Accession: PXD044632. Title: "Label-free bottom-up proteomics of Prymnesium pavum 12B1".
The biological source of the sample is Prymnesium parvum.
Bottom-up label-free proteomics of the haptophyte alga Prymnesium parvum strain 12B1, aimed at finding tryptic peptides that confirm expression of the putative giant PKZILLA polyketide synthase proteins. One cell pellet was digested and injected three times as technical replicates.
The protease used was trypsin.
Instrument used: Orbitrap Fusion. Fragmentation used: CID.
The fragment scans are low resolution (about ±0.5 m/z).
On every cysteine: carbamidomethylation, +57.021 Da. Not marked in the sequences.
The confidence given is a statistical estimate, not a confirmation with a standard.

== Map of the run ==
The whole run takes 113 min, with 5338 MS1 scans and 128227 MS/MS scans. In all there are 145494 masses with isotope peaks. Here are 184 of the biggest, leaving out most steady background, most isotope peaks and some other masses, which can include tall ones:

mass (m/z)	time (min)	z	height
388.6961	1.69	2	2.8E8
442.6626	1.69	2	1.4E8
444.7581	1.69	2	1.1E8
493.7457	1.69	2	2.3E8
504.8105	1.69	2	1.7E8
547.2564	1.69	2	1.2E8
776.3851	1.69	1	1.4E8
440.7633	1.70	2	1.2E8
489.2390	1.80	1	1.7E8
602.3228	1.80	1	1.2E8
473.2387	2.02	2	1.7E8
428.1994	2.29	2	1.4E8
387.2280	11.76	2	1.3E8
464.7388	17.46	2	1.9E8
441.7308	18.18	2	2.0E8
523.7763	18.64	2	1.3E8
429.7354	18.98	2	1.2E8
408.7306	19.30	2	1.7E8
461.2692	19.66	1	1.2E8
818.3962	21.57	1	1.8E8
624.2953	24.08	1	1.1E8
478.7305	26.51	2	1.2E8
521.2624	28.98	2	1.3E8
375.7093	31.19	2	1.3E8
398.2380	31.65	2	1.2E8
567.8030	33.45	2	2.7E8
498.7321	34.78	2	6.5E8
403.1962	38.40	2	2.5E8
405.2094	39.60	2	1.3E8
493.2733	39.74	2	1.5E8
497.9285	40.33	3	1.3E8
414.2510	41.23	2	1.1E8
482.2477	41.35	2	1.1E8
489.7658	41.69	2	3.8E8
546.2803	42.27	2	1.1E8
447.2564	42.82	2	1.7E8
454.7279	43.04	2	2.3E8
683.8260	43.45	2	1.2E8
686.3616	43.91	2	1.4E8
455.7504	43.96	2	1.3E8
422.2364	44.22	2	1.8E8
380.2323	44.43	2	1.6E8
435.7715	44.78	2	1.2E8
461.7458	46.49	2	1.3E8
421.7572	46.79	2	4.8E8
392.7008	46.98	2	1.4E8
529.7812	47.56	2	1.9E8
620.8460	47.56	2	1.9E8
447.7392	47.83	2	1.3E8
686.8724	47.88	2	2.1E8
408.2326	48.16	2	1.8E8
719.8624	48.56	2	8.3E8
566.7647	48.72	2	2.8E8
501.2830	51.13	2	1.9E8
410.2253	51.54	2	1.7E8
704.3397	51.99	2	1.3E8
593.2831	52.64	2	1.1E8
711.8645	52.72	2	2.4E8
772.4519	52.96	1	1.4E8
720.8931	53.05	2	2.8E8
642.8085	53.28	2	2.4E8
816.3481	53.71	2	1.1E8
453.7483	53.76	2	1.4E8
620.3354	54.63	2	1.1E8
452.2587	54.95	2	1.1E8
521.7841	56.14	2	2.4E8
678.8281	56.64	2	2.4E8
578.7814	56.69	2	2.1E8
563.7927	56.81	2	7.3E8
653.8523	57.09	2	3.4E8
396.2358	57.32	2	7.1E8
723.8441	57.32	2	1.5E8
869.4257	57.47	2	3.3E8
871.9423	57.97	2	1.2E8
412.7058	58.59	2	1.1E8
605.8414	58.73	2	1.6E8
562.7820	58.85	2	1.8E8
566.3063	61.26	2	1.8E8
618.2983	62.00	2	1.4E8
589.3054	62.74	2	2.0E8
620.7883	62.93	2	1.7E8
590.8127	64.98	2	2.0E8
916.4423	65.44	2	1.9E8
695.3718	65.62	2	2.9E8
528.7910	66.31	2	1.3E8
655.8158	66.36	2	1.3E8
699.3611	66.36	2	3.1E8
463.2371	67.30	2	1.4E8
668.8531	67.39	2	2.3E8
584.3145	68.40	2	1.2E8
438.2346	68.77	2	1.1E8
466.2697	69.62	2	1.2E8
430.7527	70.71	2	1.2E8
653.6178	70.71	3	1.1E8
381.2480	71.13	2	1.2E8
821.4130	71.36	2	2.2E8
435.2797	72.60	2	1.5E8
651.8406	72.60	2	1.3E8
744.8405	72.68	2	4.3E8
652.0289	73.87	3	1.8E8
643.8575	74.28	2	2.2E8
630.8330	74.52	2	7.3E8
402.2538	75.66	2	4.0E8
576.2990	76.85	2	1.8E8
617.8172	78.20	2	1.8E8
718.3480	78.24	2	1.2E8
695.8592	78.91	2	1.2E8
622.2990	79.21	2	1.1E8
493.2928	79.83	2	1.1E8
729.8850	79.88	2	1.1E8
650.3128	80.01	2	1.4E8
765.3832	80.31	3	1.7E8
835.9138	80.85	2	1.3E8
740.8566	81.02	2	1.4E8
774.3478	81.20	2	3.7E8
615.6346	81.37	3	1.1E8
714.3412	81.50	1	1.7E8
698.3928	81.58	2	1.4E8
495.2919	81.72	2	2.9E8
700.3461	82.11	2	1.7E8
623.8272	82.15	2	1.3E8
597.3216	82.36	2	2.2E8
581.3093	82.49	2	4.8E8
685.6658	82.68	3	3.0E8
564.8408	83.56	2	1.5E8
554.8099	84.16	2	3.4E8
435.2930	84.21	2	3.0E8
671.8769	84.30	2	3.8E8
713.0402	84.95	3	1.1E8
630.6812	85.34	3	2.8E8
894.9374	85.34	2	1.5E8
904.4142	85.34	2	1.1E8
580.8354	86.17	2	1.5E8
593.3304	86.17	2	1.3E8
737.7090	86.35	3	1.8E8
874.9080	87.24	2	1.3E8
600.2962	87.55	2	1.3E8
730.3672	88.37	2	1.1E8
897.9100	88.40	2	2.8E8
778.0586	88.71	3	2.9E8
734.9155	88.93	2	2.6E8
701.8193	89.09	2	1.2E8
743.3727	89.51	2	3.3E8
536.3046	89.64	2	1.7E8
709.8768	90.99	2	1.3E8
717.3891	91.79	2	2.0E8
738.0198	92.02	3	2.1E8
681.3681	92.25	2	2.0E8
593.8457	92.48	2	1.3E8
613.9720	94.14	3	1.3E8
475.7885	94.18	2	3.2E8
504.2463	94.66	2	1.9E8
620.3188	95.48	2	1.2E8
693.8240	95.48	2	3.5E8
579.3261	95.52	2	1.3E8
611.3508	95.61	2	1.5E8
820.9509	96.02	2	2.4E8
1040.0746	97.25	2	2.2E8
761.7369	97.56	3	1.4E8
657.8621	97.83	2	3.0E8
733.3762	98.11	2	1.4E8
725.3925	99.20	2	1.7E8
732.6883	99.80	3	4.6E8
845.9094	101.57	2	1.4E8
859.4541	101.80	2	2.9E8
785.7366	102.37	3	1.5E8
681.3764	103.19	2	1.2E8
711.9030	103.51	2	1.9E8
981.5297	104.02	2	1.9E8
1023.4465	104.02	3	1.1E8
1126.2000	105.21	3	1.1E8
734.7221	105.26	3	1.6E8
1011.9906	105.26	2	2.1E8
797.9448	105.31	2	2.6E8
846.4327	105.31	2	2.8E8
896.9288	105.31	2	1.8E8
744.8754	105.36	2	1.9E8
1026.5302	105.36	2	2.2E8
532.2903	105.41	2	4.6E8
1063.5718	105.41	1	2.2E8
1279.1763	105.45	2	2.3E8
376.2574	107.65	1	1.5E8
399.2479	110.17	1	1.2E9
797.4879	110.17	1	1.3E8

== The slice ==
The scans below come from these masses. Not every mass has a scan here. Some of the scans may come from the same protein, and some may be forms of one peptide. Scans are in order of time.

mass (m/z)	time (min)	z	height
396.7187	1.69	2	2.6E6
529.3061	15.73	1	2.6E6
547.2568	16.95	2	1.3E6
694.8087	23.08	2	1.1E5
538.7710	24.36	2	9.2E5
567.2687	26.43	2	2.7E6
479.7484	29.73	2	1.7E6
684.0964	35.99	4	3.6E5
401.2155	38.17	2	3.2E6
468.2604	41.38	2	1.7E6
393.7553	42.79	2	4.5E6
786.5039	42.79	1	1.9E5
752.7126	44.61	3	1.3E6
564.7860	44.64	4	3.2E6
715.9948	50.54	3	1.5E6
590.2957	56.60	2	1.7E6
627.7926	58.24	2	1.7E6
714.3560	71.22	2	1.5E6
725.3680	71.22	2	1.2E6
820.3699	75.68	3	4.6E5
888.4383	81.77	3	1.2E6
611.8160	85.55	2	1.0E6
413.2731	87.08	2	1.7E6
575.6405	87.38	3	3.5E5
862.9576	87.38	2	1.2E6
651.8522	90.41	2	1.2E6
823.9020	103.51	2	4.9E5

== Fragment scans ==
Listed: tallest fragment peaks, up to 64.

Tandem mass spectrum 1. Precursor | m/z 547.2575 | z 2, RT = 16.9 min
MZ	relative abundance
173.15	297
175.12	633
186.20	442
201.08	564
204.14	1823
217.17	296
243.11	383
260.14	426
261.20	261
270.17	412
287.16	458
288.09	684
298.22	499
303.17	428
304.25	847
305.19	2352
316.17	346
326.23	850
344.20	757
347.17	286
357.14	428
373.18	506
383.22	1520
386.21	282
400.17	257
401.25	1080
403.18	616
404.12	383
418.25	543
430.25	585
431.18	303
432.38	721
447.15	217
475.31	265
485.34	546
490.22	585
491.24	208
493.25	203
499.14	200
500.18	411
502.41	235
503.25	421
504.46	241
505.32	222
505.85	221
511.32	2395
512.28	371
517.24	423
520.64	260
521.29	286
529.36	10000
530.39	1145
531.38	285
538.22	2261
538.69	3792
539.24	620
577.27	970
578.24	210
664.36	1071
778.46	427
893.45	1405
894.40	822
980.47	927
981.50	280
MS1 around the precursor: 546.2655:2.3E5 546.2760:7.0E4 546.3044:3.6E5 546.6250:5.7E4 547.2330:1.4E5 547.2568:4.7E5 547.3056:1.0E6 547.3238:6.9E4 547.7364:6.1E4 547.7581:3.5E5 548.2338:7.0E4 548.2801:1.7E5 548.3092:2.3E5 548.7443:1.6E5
Possible identities:
1) ISDNSSSVER | 99%
Peak identities: a2 173.15, y1 175.12, b2 201.08, y2-NH3 287.16, a3 288.09, b3-H2O 298.22, y2 304.25, b3 316.17, y3-NH3 386.21, y3 403.18, b4 430.25, y4 490.22, y4 M+1 491.24, b5-H2O 499.14, b5-NH3 500.18, b5 517.24, precursor-H2O 2+ 538.69, y5 577.27, y5 M+1 578.24, y6 664.36, y7 778.46, y8 893.45, y8 M+1 894.40, y9 980.47, y9 M+1 981.50

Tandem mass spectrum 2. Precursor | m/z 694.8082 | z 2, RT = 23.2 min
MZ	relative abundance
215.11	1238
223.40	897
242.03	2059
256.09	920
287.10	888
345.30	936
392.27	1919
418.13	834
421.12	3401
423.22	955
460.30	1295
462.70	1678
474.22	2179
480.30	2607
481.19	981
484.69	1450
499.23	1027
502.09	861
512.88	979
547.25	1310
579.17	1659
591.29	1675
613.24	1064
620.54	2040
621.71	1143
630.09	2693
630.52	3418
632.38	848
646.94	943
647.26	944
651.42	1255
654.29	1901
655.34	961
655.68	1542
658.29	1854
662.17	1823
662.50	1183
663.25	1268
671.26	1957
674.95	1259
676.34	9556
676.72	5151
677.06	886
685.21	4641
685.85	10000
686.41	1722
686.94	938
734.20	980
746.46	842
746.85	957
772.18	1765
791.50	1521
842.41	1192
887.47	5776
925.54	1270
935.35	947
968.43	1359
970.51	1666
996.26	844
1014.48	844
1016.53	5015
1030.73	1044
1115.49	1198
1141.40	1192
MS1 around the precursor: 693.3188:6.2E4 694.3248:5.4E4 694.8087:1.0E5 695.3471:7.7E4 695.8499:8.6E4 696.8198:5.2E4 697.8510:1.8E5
Possible identities:
1) GSEVEDPQTSPDK | 99%
Peak identities: b3-H2O 256.09, a4 345.30, a5 474.22, b5 502.09, y5 547.25, precursor-H2O 2+ 685.85, b8 842.41, y8 887.47, y9 1016.53, y10 1115.49

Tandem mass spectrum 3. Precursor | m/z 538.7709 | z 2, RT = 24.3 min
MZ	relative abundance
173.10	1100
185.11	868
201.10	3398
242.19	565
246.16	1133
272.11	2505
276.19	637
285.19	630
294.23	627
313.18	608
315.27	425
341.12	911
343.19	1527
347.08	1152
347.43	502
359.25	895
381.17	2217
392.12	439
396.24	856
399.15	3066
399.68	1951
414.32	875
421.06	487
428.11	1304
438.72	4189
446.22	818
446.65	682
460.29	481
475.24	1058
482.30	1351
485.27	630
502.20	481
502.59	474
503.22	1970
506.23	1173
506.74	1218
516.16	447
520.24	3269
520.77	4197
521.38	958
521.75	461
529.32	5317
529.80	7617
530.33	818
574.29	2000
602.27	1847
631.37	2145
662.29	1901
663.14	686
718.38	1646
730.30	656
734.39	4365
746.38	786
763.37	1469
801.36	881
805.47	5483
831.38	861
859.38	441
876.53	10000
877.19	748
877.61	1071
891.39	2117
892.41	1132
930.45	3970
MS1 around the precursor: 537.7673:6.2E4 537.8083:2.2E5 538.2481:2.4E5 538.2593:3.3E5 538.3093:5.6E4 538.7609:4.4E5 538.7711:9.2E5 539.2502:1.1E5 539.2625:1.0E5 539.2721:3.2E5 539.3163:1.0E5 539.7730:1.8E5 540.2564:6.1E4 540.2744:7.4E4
Possible identities:
1) AEAACNTIVK | 99%
Peak identities: a2 173.10, b2 201.10, y2 246.16, b3 272.11, a4 315.27, b4 343.19, y3 359.25, y8 2+ 438.72, y4 460.29, a5 475.24, b5-H2O 485.27, b5 503.22, precursor-H2O 2+ 529.80, y5 574.29, b7 718.38, y6 734.39, y7 805.47, b8 831.38, y8-NH3 859.38, y8 876.53, b9 930.45

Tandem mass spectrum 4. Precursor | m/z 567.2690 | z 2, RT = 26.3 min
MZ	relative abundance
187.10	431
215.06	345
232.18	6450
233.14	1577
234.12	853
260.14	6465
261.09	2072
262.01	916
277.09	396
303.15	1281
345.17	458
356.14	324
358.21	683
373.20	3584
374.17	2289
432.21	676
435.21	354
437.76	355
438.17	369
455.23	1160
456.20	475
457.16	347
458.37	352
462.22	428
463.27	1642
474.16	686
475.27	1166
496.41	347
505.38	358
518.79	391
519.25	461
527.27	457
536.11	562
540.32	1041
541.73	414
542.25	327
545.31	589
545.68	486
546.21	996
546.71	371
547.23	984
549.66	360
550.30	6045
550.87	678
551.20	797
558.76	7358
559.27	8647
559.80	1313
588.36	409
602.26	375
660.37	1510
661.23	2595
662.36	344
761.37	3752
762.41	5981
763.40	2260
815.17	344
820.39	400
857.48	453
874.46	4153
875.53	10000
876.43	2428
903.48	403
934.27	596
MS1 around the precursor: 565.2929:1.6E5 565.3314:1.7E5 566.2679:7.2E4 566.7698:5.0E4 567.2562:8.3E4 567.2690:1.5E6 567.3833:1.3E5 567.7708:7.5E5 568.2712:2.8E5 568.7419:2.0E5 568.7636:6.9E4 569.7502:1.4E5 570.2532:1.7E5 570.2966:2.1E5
Possible identities:
1) CVLTNNEAGR | 99%
Peak identities: y2-NH3 215.06, y2 232.18, b2 260.14, y3 303.15, a3 345.17, b3 373.20, y4 432.21, y8 2+ 437.76, b4 474.16, y5 546.21, precursor-H2O 2+ 558.76, b5 588.36, y6 660.37, y7 761.37, y8-NH3 857.48, y8 874.46

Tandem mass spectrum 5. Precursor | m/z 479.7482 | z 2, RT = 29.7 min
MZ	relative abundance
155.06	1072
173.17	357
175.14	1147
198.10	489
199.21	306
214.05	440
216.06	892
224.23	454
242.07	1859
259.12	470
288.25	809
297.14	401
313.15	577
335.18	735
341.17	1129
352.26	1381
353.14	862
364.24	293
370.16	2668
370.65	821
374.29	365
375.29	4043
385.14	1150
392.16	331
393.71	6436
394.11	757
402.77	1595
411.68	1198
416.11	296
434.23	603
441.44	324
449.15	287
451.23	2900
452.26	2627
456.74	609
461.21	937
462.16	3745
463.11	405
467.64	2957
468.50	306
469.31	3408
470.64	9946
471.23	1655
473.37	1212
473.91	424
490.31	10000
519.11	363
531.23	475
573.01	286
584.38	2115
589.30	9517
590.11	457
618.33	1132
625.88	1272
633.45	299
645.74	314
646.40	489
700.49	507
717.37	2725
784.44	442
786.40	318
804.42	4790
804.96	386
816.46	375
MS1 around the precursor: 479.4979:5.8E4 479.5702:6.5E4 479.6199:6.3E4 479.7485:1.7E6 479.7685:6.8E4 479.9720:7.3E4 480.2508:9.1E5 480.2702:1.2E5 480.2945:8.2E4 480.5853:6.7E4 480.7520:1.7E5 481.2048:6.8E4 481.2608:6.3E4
Possible identities:
1) GPSQVDSLR | 99%
Peak identities: b2 155.06, y1 175.14, a3 214.05, b3-H2O 224.23, b3 242.07, y2 288.25, b4-H2O 352.26, b4 370.16, y3 375.29, y7 2+ 402.77, b5-H2O or y8 2+ 451.23, b5 469.31, precursor-H2O 2+ 470.64, y4 490.31, b6 584.38, y5 589.30, y5 M+1 590.11, y6 717.37, b8 784.44, y7-H2O 786.40, y7 804.42

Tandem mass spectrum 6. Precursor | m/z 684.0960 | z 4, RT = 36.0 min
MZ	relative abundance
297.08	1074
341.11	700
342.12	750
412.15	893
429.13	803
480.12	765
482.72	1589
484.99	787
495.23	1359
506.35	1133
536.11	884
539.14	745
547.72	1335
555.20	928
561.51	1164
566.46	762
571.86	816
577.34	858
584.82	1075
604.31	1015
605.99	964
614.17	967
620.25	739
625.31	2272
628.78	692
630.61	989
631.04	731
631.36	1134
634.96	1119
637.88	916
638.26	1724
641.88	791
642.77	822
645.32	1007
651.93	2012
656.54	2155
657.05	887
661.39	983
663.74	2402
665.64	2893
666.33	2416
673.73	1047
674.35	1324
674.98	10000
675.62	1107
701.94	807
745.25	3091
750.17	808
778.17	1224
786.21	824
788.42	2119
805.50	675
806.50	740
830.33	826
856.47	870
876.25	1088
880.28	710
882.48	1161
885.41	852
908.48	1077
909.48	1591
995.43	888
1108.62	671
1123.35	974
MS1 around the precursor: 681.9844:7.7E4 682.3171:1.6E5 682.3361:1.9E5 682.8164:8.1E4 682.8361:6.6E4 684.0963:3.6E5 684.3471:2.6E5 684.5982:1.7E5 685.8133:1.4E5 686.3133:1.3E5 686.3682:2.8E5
Possible identities:
1) KGSEVEDPQTSPDKGTLPGNAPQRPK | 99%
Peak identities: y16 3+ 555.20, y5 625.31, b7 or y21 3+ 745.25, b14 2+ 750.17, y22 3+ or b15 2+ 778.17, y15 2+ 788.42, y17 2+ 882.48, b17 2+ 885.41, y19 2+ 995.43

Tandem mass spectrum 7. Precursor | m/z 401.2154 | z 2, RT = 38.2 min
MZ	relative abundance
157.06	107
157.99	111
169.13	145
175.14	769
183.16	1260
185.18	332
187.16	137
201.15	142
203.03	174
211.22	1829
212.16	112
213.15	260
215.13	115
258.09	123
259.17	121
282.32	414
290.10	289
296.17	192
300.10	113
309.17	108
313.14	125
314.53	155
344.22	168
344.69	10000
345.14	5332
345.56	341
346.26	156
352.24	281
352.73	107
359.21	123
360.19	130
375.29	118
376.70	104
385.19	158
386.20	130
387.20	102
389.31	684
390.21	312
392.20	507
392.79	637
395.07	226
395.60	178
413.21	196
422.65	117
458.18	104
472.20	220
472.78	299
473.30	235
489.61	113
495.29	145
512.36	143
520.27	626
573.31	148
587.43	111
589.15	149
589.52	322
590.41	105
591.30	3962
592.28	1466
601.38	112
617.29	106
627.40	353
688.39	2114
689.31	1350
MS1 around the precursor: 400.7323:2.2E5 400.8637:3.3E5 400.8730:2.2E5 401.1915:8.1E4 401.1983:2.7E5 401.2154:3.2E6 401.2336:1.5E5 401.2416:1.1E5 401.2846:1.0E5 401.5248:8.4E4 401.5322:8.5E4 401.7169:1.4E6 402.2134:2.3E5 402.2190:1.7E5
Possible identities:
1) IPAMVDR | 99%
Peak identities: y1 175.14, a2 183.16, b2 211.22, b3 282.32, y2 290.10, y6 2+ 344.69, y3 389.31, precursor-H2O 2+ 392.20, y4 520.27, y5 591.30, y5 M+1 592.28, b6 627.40, y6 688.39

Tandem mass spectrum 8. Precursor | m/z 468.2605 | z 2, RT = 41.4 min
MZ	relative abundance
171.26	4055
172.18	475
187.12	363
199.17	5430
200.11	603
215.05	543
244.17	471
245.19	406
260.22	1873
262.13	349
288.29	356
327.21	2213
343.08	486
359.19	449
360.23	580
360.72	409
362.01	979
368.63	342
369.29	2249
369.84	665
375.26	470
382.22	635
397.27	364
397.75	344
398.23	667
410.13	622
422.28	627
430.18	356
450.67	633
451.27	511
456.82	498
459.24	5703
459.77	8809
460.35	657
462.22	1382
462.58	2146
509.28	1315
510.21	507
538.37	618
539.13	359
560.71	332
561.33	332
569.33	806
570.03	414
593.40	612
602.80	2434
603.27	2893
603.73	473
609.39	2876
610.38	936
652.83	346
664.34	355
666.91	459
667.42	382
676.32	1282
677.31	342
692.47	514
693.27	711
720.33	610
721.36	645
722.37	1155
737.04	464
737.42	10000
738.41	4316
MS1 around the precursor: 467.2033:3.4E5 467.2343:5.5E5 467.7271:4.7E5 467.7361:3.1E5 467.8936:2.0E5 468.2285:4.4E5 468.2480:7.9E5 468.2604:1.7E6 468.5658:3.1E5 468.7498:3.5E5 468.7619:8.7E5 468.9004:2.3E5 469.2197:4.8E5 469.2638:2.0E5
Possible identities:
1) VVQAYDLK | 99%
Peak identities: a2 171.26, b2 199.17, y2 260.22, b3 327.21, y6 2+ 369.29, y3 375.26, b4 398.23, precursor-H2O 2+ 459.24, y4 538.37, b5 561.33, y5 609.39, y5 M+1 610.38, b6 676.32, b6 M+1 677.31, y6-NH3 720.33, y6 737.42, y6 M+1 738.41

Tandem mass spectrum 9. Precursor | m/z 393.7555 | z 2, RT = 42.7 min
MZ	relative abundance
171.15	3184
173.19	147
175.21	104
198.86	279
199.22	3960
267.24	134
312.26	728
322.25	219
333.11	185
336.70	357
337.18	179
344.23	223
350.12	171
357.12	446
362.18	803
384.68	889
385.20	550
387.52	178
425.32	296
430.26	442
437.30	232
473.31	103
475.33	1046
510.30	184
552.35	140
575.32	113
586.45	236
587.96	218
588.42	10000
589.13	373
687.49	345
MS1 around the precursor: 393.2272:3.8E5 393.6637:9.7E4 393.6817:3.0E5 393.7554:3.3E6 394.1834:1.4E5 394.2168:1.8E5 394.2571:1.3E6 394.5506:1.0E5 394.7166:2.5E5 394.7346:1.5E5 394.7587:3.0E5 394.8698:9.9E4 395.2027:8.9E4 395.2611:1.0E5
Possible identities:
1) VVLLGGTK | 99%
Peak identities: a2 171.15, b2 199.22, b3 312.26, y4 362.18, precursor-H2O 2+ 384.68, b4 425.32, y5 475.33, y6 588.42, y7 687.49

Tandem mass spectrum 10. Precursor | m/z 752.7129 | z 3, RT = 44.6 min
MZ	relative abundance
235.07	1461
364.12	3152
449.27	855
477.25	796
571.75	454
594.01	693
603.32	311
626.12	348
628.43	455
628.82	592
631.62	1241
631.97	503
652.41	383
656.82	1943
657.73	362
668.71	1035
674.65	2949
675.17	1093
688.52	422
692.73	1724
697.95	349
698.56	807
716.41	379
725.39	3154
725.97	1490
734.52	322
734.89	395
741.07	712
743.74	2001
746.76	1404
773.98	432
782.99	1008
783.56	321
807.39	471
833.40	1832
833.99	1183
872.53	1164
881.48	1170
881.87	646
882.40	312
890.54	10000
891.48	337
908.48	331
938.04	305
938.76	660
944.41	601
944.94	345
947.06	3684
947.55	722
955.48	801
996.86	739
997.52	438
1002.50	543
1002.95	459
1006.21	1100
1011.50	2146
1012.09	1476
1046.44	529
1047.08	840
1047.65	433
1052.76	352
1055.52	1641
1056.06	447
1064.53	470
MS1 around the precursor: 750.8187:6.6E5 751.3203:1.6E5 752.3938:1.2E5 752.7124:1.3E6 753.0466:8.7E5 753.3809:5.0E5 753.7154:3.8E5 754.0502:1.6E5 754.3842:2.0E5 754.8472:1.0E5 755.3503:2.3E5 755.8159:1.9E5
Possible identities:
1) YAEINTDHGLNRPTAGAQTVK | 99%
Peak identities: b2 235.07, b3 364.12, a4 449.27, b4 477.25, y6 603.32, y12 2+ 628.43, y13 2+ 656.82, y7 or y19 3+ 674.65, y14 2+ 725.39, precursor-H2O 3+ 746.76, y15 2+ or b14-H2O 2+ 782.99, b7 807.39, y16 2+ 833.40, y9 872.53, y17-H2O 2+ 881.48, y17 2+ 890.54, b8 944.41, y18 2+ 947.06, b18 2+ 955.48, b19 2+ 1006.21, y19 2+ or y10-NH3 1011.50, b20 2+ 1055.52

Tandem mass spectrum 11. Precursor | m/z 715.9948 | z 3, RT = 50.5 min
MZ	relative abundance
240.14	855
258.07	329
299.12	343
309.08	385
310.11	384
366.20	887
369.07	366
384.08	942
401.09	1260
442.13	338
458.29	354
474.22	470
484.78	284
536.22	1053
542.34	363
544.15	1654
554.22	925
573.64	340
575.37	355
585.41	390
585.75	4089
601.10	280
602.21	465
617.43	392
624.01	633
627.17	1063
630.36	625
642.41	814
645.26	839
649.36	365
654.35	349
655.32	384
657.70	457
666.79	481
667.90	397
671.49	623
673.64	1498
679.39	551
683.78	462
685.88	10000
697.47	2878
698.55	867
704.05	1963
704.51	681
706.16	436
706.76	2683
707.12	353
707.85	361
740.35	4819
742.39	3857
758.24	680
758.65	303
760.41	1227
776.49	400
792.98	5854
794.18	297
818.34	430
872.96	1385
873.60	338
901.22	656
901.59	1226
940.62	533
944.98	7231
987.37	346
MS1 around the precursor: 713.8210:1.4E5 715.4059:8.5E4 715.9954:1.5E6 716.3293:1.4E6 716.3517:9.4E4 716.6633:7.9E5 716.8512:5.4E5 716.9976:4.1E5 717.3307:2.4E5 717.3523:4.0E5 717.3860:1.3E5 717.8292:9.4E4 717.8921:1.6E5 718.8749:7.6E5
Possible identities:
1) EQSGCTISISDHQQTGIER | 99%
Peak identities: b2-H2O 240.14, b2 258.07, b4-H2O 384.08, y4 474.22, y9 2+ 542.34, b5-H2O 544.15, y5 575.37, y10 2+ 585.75, y11 2+ 642.41, b6-H2O 645.26, y12 2+ 685.88, y13 2+ 742.39, b7 776.49, y14 2+ 792.98, y15 2+ 872.96, y16 2+ 901.59, y17 2+ 944.98

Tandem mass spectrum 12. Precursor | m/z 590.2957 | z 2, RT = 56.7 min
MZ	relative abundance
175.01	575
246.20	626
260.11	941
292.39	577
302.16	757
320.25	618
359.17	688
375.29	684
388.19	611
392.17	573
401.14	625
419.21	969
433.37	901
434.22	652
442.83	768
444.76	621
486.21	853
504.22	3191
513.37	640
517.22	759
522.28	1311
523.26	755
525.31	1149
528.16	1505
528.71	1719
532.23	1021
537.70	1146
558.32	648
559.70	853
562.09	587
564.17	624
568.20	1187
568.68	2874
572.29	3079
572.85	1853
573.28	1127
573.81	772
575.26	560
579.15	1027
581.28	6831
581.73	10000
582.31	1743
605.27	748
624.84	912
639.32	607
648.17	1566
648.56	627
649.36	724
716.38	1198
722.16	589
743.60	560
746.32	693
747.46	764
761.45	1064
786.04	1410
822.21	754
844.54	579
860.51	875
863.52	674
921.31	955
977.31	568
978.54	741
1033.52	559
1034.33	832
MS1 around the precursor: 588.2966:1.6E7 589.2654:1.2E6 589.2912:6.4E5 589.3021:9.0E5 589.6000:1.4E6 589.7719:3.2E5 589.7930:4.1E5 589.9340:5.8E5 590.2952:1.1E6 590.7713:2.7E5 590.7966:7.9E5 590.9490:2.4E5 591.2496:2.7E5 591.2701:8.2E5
Possible identities:
1) MASELGTLETK | 55%
Peak identities: a2 175.01, y3-H2O 359.17, b4-H2O 401.14, b4 419.21, a5 504.22, b5 532.23, precursor-H2O 2+ 581.73, y6 648.17, y7 761.45, b10 1033.52

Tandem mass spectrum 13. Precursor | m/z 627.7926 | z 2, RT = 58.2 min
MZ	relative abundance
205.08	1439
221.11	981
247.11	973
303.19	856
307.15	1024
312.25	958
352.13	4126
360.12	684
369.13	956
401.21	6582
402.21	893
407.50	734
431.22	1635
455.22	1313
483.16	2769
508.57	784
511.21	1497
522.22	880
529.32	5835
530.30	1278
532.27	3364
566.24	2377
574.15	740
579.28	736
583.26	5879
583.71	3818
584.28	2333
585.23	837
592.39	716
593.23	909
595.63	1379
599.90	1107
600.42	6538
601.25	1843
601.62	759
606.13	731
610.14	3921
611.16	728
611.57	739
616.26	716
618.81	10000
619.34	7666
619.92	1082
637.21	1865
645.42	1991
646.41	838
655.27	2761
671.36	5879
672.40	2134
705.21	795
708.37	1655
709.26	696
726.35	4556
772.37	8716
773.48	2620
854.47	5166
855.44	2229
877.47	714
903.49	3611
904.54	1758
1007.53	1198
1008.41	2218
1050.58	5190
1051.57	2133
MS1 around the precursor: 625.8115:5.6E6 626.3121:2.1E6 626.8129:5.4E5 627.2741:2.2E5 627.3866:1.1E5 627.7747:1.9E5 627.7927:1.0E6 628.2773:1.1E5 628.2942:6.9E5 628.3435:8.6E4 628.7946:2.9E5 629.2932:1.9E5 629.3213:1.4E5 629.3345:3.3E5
Possible identities:
1) YGMMTAAKPVDA | 99%
Peak identities: y2 205.08, b2 221.11, b3 352.13, y4 401.21, y4 M+1 402.21, a4 455.22, b4 483.16, y5 529.32, y5 M+1 530.30, b5-H2O 566.24, b5 584.28, b5 M+1 585.23, y6 600.42, y6 M+1 601.25, precursor-H2O 2+ 618.81, b6-H2O 637.21, b6 655.27, y7 671.36, y7 M+1 672.40, b7-H2O 708.37, b7-H2O M+1 709.26, b7 726.35, y8 772.37, y8 M+1 773.48, b8 854.47, b8 M+1 855.44, y9 903.49, y9 M+1 904.54, b10 1050.58, b10 M+1 1051.57

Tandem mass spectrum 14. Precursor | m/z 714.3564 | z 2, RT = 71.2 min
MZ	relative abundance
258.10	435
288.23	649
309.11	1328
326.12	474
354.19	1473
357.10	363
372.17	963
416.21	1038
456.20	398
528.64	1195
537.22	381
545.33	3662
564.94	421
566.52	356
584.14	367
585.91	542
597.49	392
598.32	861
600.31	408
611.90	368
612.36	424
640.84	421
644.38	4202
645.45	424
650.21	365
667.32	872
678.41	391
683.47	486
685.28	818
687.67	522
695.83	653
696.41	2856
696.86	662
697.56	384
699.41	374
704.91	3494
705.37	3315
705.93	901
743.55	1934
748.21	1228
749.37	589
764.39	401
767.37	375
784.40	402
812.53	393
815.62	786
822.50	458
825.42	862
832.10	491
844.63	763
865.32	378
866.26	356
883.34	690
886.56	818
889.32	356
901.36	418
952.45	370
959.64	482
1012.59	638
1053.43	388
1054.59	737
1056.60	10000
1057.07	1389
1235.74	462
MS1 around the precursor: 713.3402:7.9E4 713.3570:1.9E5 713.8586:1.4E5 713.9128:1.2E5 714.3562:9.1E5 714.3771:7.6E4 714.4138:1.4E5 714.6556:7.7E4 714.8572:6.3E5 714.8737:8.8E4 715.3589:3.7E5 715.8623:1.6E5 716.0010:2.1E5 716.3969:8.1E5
Possible identities:
1) EGANPDTVVEQLR | 99%
Peak identities: b3 258.10, y2 288.23, b4-H2O 354.19, b4 372.17, y3 416.21, y9 2+ 528.64, y4 545.33, b6 584.14, y10 2+ 585.91, y5 644.38, y5 M+1 645.45, b7-H2O 667.32, b7 685.28, precursor-H2O 2+ 704.91, y6 743.55, b8-NH3 767.37, b8 784.40, y7 844.63, b9-H2O 865.32, b9 883.34, y8 959.64, b10 1012.59, y9 1056.60, b12-H2O 1235.74

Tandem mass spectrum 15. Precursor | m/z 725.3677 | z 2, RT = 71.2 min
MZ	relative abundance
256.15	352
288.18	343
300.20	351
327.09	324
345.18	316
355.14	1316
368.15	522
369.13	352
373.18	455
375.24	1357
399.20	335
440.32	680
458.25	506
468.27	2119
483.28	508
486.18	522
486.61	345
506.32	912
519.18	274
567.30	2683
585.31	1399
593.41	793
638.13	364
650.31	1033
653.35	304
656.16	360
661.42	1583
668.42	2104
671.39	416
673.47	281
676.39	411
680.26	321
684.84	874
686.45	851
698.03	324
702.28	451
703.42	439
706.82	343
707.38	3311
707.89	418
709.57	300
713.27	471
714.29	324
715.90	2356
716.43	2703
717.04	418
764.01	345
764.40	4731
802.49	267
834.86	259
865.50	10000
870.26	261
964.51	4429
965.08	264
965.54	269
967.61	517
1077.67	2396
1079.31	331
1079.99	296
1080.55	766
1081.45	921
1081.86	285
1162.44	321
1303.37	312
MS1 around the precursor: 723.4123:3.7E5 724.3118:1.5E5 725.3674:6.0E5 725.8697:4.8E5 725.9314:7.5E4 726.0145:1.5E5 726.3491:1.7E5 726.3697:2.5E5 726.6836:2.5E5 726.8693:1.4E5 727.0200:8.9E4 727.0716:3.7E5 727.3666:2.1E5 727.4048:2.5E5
Possible identities:
1) EGSVLVTGNSMSLR | 99%
Peak identities: b3-H2O 256.15, y2 288.18, a4 345.18, b4-H2O 355.14, b4 373.18, y3 375.24, a5 458.25, b5-H2O 468.27, b5 486.18, y4 506.32, b6-H2O 567.30, b6 585.31, y5 593.41, b7-H2O 668.42, b7 686.45, y6 707.38, precursor-H2O 2+ 716.43, y7 764.40, y8 865.50, y9 964.51, y10 1077.67, b12 1162.44

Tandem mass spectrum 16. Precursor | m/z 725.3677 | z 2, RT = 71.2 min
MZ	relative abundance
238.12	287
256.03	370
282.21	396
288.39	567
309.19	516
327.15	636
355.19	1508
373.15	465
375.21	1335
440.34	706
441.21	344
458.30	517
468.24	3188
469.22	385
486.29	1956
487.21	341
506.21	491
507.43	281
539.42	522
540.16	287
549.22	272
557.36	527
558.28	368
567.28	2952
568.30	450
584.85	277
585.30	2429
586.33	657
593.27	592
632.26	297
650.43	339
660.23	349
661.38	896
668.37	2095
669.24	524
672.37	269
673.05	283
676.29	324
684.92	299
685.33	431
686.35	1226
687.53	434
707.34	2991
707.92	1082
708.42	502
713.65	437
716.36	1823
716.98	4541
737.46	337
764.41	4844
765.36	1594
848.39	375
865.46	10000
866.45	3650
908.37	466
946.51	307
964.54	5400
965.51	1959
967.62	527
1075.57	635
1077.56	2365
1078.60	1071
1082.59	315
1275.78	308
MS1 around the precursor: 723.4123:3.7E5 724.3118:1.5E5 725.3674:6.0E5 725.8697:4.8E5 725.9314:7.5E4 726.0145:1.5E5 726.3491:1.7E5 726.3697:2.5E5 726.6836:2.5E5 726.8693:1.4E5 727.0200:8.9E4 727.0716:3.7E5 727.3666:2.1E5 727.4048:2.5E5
The same precursor as scan 15 and at about the same time. The peaks in common include scan 15's y3, y4, y5, y6, y7, y8, y9 and y10.
Possible identities:
1) EGSVLVTGNSMSLR | 99%
Peak identities: b3-H2O 256.03, b4-H2O 355.19, b4 373.15, y3 375.21, a5 458.30, b5-H2O 468.24, b5 486.29, b5 M+1 487.21, y4 506.21, y10 2+ 539.42, a6 557.36, b6-H2O 567.28, b6 585.30, b6 M+1 586.33, y5 593.27, b7-H2O 668.37, b7-H2O M+1 669.24, b7 686.35, b7 M+1 687.53, y6 707.34, precursor-H2O 2+ 716.36, y7 764.41, y7 M+1 765.36, y8-NH3 848.39, y8 865.46, y8 M+1 866.45, y9-H2O 946.51, y9 964.54, y9 M+1 965.51, b11 1075.57, y10 1077.56, y10 M+1 1078.60, b13 1275.78

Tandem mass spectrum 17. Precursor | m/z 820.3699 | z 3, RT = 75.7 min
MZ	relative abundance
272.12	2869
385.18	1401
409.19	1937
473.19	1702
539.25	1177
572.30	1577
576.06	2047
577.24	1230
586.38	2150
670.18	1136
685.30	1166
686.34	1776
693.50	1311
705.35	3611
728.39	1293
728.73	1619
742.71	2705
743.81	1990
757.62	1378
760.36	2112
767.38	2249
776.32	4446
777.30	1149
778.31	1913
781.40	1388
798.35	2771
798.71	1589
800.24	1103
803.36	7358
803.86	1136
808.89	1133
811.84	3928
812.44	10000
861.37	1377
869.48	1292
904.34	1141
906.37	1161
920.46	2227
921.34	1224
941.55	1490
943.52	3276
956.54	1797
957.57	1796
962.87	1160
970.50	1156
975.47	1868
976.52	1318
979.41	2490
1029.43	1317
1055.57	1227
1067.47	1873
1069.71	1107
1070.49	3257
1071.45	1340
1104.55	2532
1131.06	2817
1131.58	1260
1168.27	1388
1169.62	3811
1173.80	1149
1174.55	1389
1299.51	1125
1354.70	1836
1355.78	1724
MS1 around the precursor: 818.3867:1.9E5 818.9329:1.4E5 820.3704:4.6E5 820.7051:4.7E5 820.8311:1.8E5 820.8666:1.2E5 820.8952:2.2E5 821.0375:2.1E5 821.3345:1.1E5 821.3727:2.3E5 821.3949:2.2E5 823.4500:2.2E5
Possible identities:
1) LSSSEAFDHPWVQAQAEGDQEK | 99%
Peak identities: y6 705.35, y7 776.32, y7 M+1 777.30, b14 2+ 778.31, y14 2+ 811.84, y8 904.34, y9 975.47, y9 M+1 976.52, y21 2+ 1173.80

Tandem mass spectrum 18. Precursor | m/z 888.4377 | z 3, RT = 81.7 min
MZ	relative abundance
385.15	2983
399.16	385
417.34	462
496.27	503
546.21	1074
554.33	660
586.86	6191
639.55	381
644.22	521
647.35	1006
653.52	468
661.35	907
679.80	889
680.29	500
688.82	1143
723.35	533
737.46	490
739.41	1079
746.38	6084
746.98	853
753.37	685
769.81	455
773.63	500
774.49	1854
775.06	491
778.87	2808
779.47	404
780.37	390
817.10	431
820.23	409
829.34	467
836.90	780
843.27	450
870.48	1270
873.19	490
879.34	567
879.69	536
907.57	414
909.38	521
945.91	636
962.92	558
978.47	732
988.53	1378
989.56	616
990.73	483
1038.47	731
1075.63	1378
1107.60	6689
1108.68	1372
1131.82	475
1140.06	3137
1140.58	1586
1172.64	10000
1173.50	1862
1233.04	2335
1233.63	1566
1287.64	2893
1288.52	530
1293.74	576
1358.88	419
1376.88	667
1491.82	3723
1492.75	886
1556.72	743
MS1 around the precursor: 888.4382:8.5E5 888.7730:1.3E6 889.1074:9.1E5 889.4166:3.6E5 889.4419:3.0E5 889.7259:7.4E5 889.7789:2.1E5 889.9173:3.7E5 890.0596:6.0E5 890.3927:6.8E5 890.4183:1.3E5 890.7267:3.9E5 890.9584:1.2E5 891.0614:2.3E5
Possible identities:
1) VVGEPTRPAAEPTADPSVDIDELER | 99%
Peak identities: b4 385.15, y3 417.34, y4 546.21, b11 2+ 554.33, y10 2+ 586.86, b13 2+ 653.52, y5 661.35, y12 2+ or b14-H2O 2+ 679.80, b14 2+ 688.82, b15-H2O 2+ 737.46, b7 739.41, b15 2+ 746.38, y6 774.49, y14 2+ 778.87, b9 907.57, y18 2+ 962.92, b10 978.47, y8 988.53, y8 M+1 989.56, y9 1075.63, b11 1107.60, b11 M+1 1108.68, y21 2+ 1140.06, y10 1172.64, y10 M+1 1173.50, y23 2+ 1233.04, y11 1287.64, y11 M+1 1288.52, b14 1376.88, b15 1491.82, b15 M+1 1492.75, y14 1556.72

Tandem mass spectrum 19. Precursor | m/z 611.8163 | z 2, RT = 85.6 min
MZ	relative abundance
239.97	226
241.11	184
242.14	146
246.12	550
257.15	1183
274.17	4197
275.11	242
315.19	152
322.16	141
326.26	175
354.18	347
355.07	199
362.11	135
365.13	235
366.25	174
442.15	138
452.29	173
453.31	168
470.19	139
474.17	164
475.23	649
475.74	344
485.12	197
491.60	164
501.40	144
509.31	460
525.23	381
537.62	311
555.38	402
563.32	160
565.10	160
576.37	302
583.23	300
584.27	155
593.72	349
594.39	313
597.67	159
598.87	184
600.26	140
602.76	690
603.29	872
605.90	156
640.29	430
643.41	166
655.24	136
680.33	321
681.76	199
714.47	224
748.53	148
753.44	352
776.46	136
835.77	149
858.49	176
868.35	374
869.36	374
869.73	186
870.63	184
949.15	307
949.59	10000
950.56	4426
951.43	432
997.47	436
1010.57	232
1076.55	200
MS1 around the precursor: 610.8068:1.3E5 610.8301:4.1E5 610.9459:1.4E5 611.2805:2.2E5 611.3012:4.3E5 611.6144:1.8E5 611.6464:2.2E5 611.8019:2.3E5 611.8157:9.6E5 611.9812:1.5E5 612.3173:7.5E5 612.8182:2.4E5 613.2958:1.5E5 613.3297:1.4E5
Possible identities:
1) LCPVLMGSAFK | 99%
Peak identities: a2 246.12, b2-NH3 257.15, b2 274.17, b3-NH3 354.18, y3 365.13, y9 2+ 475.23, y5 509.31, b5 583.23, y6 640.29, b6 714.47, y9 949.59, y9 M+1 950.56, b10 1076.55

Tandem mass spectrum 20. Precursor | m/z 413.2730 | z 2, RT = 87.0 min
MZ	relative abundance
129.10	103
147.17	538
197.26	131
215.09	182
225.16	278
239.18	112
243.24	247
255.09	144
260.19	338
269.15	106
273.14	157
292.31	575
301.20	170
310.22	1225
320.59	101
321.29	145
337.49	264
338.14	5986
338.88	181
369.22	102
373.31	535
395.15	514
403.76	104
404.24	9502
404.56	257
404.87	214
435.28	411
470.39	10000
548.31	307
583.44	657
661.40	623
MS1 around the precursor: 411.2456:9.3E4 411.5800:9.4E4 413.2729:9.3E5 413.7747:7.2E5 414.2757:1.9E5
Possible identities:
1) ELLPLLK | 90%
Peak identities: y1 147.17, b2-H2O 225.16, y2 260.19, y5 2+ 292.31, b3-H2O 338.14, y3 373.31, precursor-H2O 2+ 404.24, b4-H2O 435.28, y4 470.39, b5-H2O 548.31, y5 583.44, b6-H2O 661.40

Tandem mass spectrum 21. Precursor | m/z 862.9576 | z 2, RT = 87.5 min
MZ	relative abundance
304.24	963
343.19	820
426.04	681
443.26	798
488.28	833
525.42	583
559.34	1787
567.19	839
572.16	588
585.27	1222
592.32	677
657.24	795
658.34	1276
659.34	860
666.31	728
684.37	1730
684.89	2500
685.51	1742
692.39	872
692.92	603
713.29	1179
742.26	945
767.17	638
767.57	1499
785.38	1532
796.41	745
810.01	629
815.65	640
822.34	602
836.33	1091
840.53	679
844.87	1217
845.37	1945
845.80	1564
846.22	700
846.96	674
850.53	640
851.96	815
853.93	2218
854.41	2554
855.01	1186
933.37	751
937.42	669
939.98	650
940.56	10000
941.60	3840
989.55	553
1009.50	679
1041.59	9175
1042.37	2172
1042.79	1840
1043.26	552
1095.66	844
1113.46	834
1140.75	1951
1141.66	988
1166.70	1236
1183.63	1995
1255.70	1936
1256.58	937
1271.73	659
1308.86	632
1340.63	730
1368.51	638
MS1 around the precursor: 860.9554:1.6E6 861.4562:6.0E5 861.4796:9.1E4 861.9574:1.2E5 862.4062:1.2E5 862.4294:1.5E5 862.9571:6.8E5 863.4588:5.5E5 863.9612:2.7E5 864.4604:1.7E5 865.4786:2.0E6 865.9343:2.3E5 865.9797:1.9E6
Possible identities:
1) IEVQDVTPNAVAAIER | 99%
Peak identities: y2 304.24, y4 488.28, y5 559.34, b5 585.27, y6 658.34, b6-H2O 666.31, b6 684.37, y13 2+ 692.39, b7 785.38, precursor-H2O 2+ 853.93, y9 940.56, y9 M+1 941.60, y10 1041.59, y11 1140.75, y11 M+1 1141.66, b11 1166.70, y12 1255.70, y12 M+1 1256.58, b13 1308.86

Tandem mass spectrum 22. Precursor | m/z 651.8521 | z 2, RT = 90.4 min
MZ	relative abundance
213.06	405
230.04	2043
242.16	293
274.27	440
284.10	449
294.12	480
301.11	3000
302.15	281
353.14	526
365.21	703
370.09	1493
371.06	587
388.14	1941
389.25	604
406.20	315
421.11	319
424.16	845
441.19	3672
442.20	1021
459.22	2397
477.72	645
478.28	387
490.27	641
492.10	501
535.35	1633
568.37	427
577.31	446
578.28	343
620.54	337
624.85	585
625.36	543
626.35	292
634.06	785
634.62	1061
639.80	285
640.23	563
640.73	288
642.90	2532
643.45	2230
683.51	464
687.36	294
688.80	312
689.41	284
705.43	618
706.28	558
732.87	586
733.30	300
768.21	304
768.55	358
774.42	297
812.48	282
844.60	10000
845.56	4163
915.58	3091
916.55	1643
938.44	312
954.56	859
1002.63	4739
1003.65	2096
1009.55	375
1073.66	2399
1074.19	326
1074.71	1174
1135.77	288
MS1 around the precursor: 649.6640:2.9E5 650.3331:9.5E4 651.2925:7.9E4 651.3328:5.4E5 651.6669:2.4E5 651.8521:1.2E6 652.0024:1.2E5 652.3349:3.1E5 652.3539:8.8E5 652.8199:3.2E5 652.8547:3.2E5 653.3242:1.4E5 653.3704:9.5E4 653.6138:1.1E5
Possible identities:
1) NDASAPLVGLAFK | 99%
Peak identities: b2-NH3 213.06, b2 230.04, b3-NH3 284.10, y2 294.12, b3 301.11, y3 365.21, b4-H2O 370.09, b4 388.14, b4 M+1 389.25, b5-H2O 441.19, b5 459.22, y4 478.28, y5 535.35, precursor-H2O 2+ 642.90, b8 768.55, y8 844.60, y8 M+1 845.56, y9 915.58, y9 M+1 916.55, b10 938.44, y10 1002.63, y10 M+1 1003.65, b11 1009.55, y11 1073.66

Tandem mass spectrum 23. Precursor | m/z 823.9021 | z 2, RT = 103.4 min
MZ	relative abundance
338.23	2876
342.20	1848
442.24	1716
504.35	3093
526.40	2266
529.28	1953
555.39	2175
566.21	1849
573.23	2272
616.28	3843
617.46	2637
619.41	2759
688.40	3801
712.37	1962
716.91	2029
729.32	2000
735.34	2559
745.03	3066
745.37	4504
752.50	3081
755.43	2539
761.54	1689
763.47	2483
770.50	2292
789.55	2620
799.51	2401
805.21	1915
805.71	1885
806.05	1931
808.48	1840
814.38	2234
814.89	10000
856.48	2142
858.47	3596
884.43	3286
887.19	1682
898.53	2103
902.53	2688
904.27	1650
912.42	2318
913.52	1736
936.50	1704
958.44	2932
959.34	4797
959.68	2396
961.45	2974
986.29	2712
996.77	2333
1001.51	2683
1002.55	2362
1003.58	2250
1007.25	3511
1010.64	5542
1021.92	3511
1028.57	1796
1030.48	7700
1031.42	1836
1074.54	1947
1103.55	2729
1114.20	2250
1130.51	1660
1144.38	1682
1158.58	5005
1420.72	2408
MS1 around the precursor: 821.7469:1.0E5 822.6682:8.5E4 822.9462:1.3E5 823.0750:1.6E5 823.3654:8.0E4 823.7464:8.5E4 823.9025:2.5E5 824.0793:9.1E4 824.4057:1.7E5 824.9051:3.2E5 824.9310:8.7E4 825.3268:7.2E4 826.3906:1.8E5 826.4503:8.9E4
Possible identities:
1) LIDFGAATLEYDYR | 99%
Peak identities: y2 338.23, b3 342.20, y4 616.28, b7 688.40, y5 745.37, b8 789.55, precursor-H2O 2+ 814.89, y6 858.47, b9-H2O 884.43, b9 902.53, y7 959.34, y8 1030.48, y8 M+1 1031.42, y10 1158.58, y12 1420.72

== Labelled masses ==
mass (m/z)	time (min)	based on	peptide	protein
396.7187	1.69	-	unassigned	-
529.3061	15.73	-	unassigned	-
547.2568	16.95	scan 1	ISDNSSSVER	Protein kinase domain-containing protein (A0AB34JP28)
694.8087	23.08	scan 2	GSEVEDPQTSPDK	Protein kinase domain-containing protein (A0AB34JP28)
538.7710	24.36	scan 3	AEAACNTIVK	Dehydrogenase/reductase SDR family member 12 (A0AB34ILS1)
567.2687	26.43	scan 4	CVLTNNEAGR	K Homology domain-containing protein (A0AB34IB10)
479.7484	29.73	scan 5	GPSQVDSLR	Protein kinase domain-containing protein (A0AB34JP28)
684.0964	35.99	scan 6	KGSEVEDPQTSPDKGTLPGNAPQRPK	Protein kinase domain-containing protein (A0AB34JP28)
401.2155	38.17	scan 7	IPAMVDR	Glutathione transferase (A0AB34J249)
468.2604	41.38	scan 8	VVQAYDLK	Protein kinase domain-containing protein (A0AB34JP28)
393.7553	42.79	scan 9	VVLLGGTK	K Homology domain-containing protein (A0AB34IB10)
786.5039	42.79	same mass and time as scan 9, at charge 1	VVLLGGTK	K Homology domain-containing protein (A0AB34IB10)
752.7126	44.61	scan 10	YAEINTDHGLNRPTAGAQTVK	Glutathione transferase (A0AB34J249)
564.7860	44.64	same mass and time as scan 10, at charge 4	YAEINTDHGLNRPTAGAQTVK	Glutathione transferase (A0AB34J249)
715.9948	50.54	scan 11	EQSGCTISISDHQQTGIER	K Homology domain-containing protein (A0AB34IB10)
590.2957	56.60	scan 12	MASELGTLETK (uncertain)	Dehydrogenase/reductase SDR family member 12 (A0AB34ILS1), if the peptide is right
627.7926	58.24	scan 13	YGMMTAAKPVDA	Methyltransferase domain-containing protein (A0AB34JU75)
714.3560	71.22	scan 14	EGANPDTVVEQLR	Elongation factor G, mitochondrial (A0AB34J0I7)
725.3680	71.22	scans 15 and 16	EGSVLVTGNSMSLR	Uncharacterized protein (A0AB34IQX5)
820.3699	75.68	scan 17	LSSSEAFDHPWVQAQAEGDQEK	Protein kinase domain-containing protein (A0AB34JP28)
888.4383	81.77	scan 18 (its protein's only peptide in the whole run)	VVGEPTRPAAEPTADPSVDIDELER	Phospholipid/glycerol acyltransferase domain-containing protein (A0AB34IWI8) (rests on one peptide)
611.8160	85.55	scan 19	LCPVLMGSAFK	Elongation factor G, mitochondrial (A0AB34J0I7)
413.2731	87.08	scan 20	ELLPLLK	Dehydrogenase/reductase SDR family member 12 (A0AB34ILS1)
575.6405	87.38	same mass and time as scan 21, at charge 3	IEVQDVTPNAVAAIER	Large ribosomal subunit protein uL15/eL18 domain-containing protein (A0AB34JAN4)
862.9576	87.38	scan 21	IEVQDVTPNAVAAIER	Large ribosomal subunit protein uL15/eL18 domain-containing protein (A0AB34JAN4)
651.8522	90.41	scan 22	NDASAPLVGLAFK	Elongation factor G, mitochondrial (A0AB34J0I7)
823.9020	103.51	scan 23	LIDFGAATLEYDYR	Protein kinase domain-containing protein (A0AB34JP28)

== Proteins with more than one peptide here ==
- Scans 1, 2, 5, 6, 8, 17 and 23: 7 peptides of Protein kinase domain-containing protein (AB1Y20_017668, A0AB34JP28). These scans cover residues 58-67, 230-237, 368-381, 516-537, 575-583 and 640-665 of its 668 residues.
- Scans 3 and 20: 2 peptides of Dehydrogenase/reductase SDR family member 12 (AB1Y20_012871, A0AB34ILS1). These scans cover residues 81-90 and 163-169 of its 335 residues. Scan 12 may belong here too.
- Scans 4, 9 and 11: 3 peptides of K Homology domain-containing protein (AB1Y20_014588, A0AB34IB10). These scans cover residues 47-65, 107-116 and 147-154 of its 316 residues.
- Scans 7 and 10: 2 peptides of Glutathione transferase (AB1Y20_006042, A0AB34J249). These scans cover residues 38-58 and 121-127 of its 315 residues.
- Scans 14, 19 and 22: 3 peptides of Elongation factor G, mitochondrial (AB1Y20_004918, A0AB34J0I7). These scans cover residues 161-173, 274-284 and 323-335 of its 717 residues.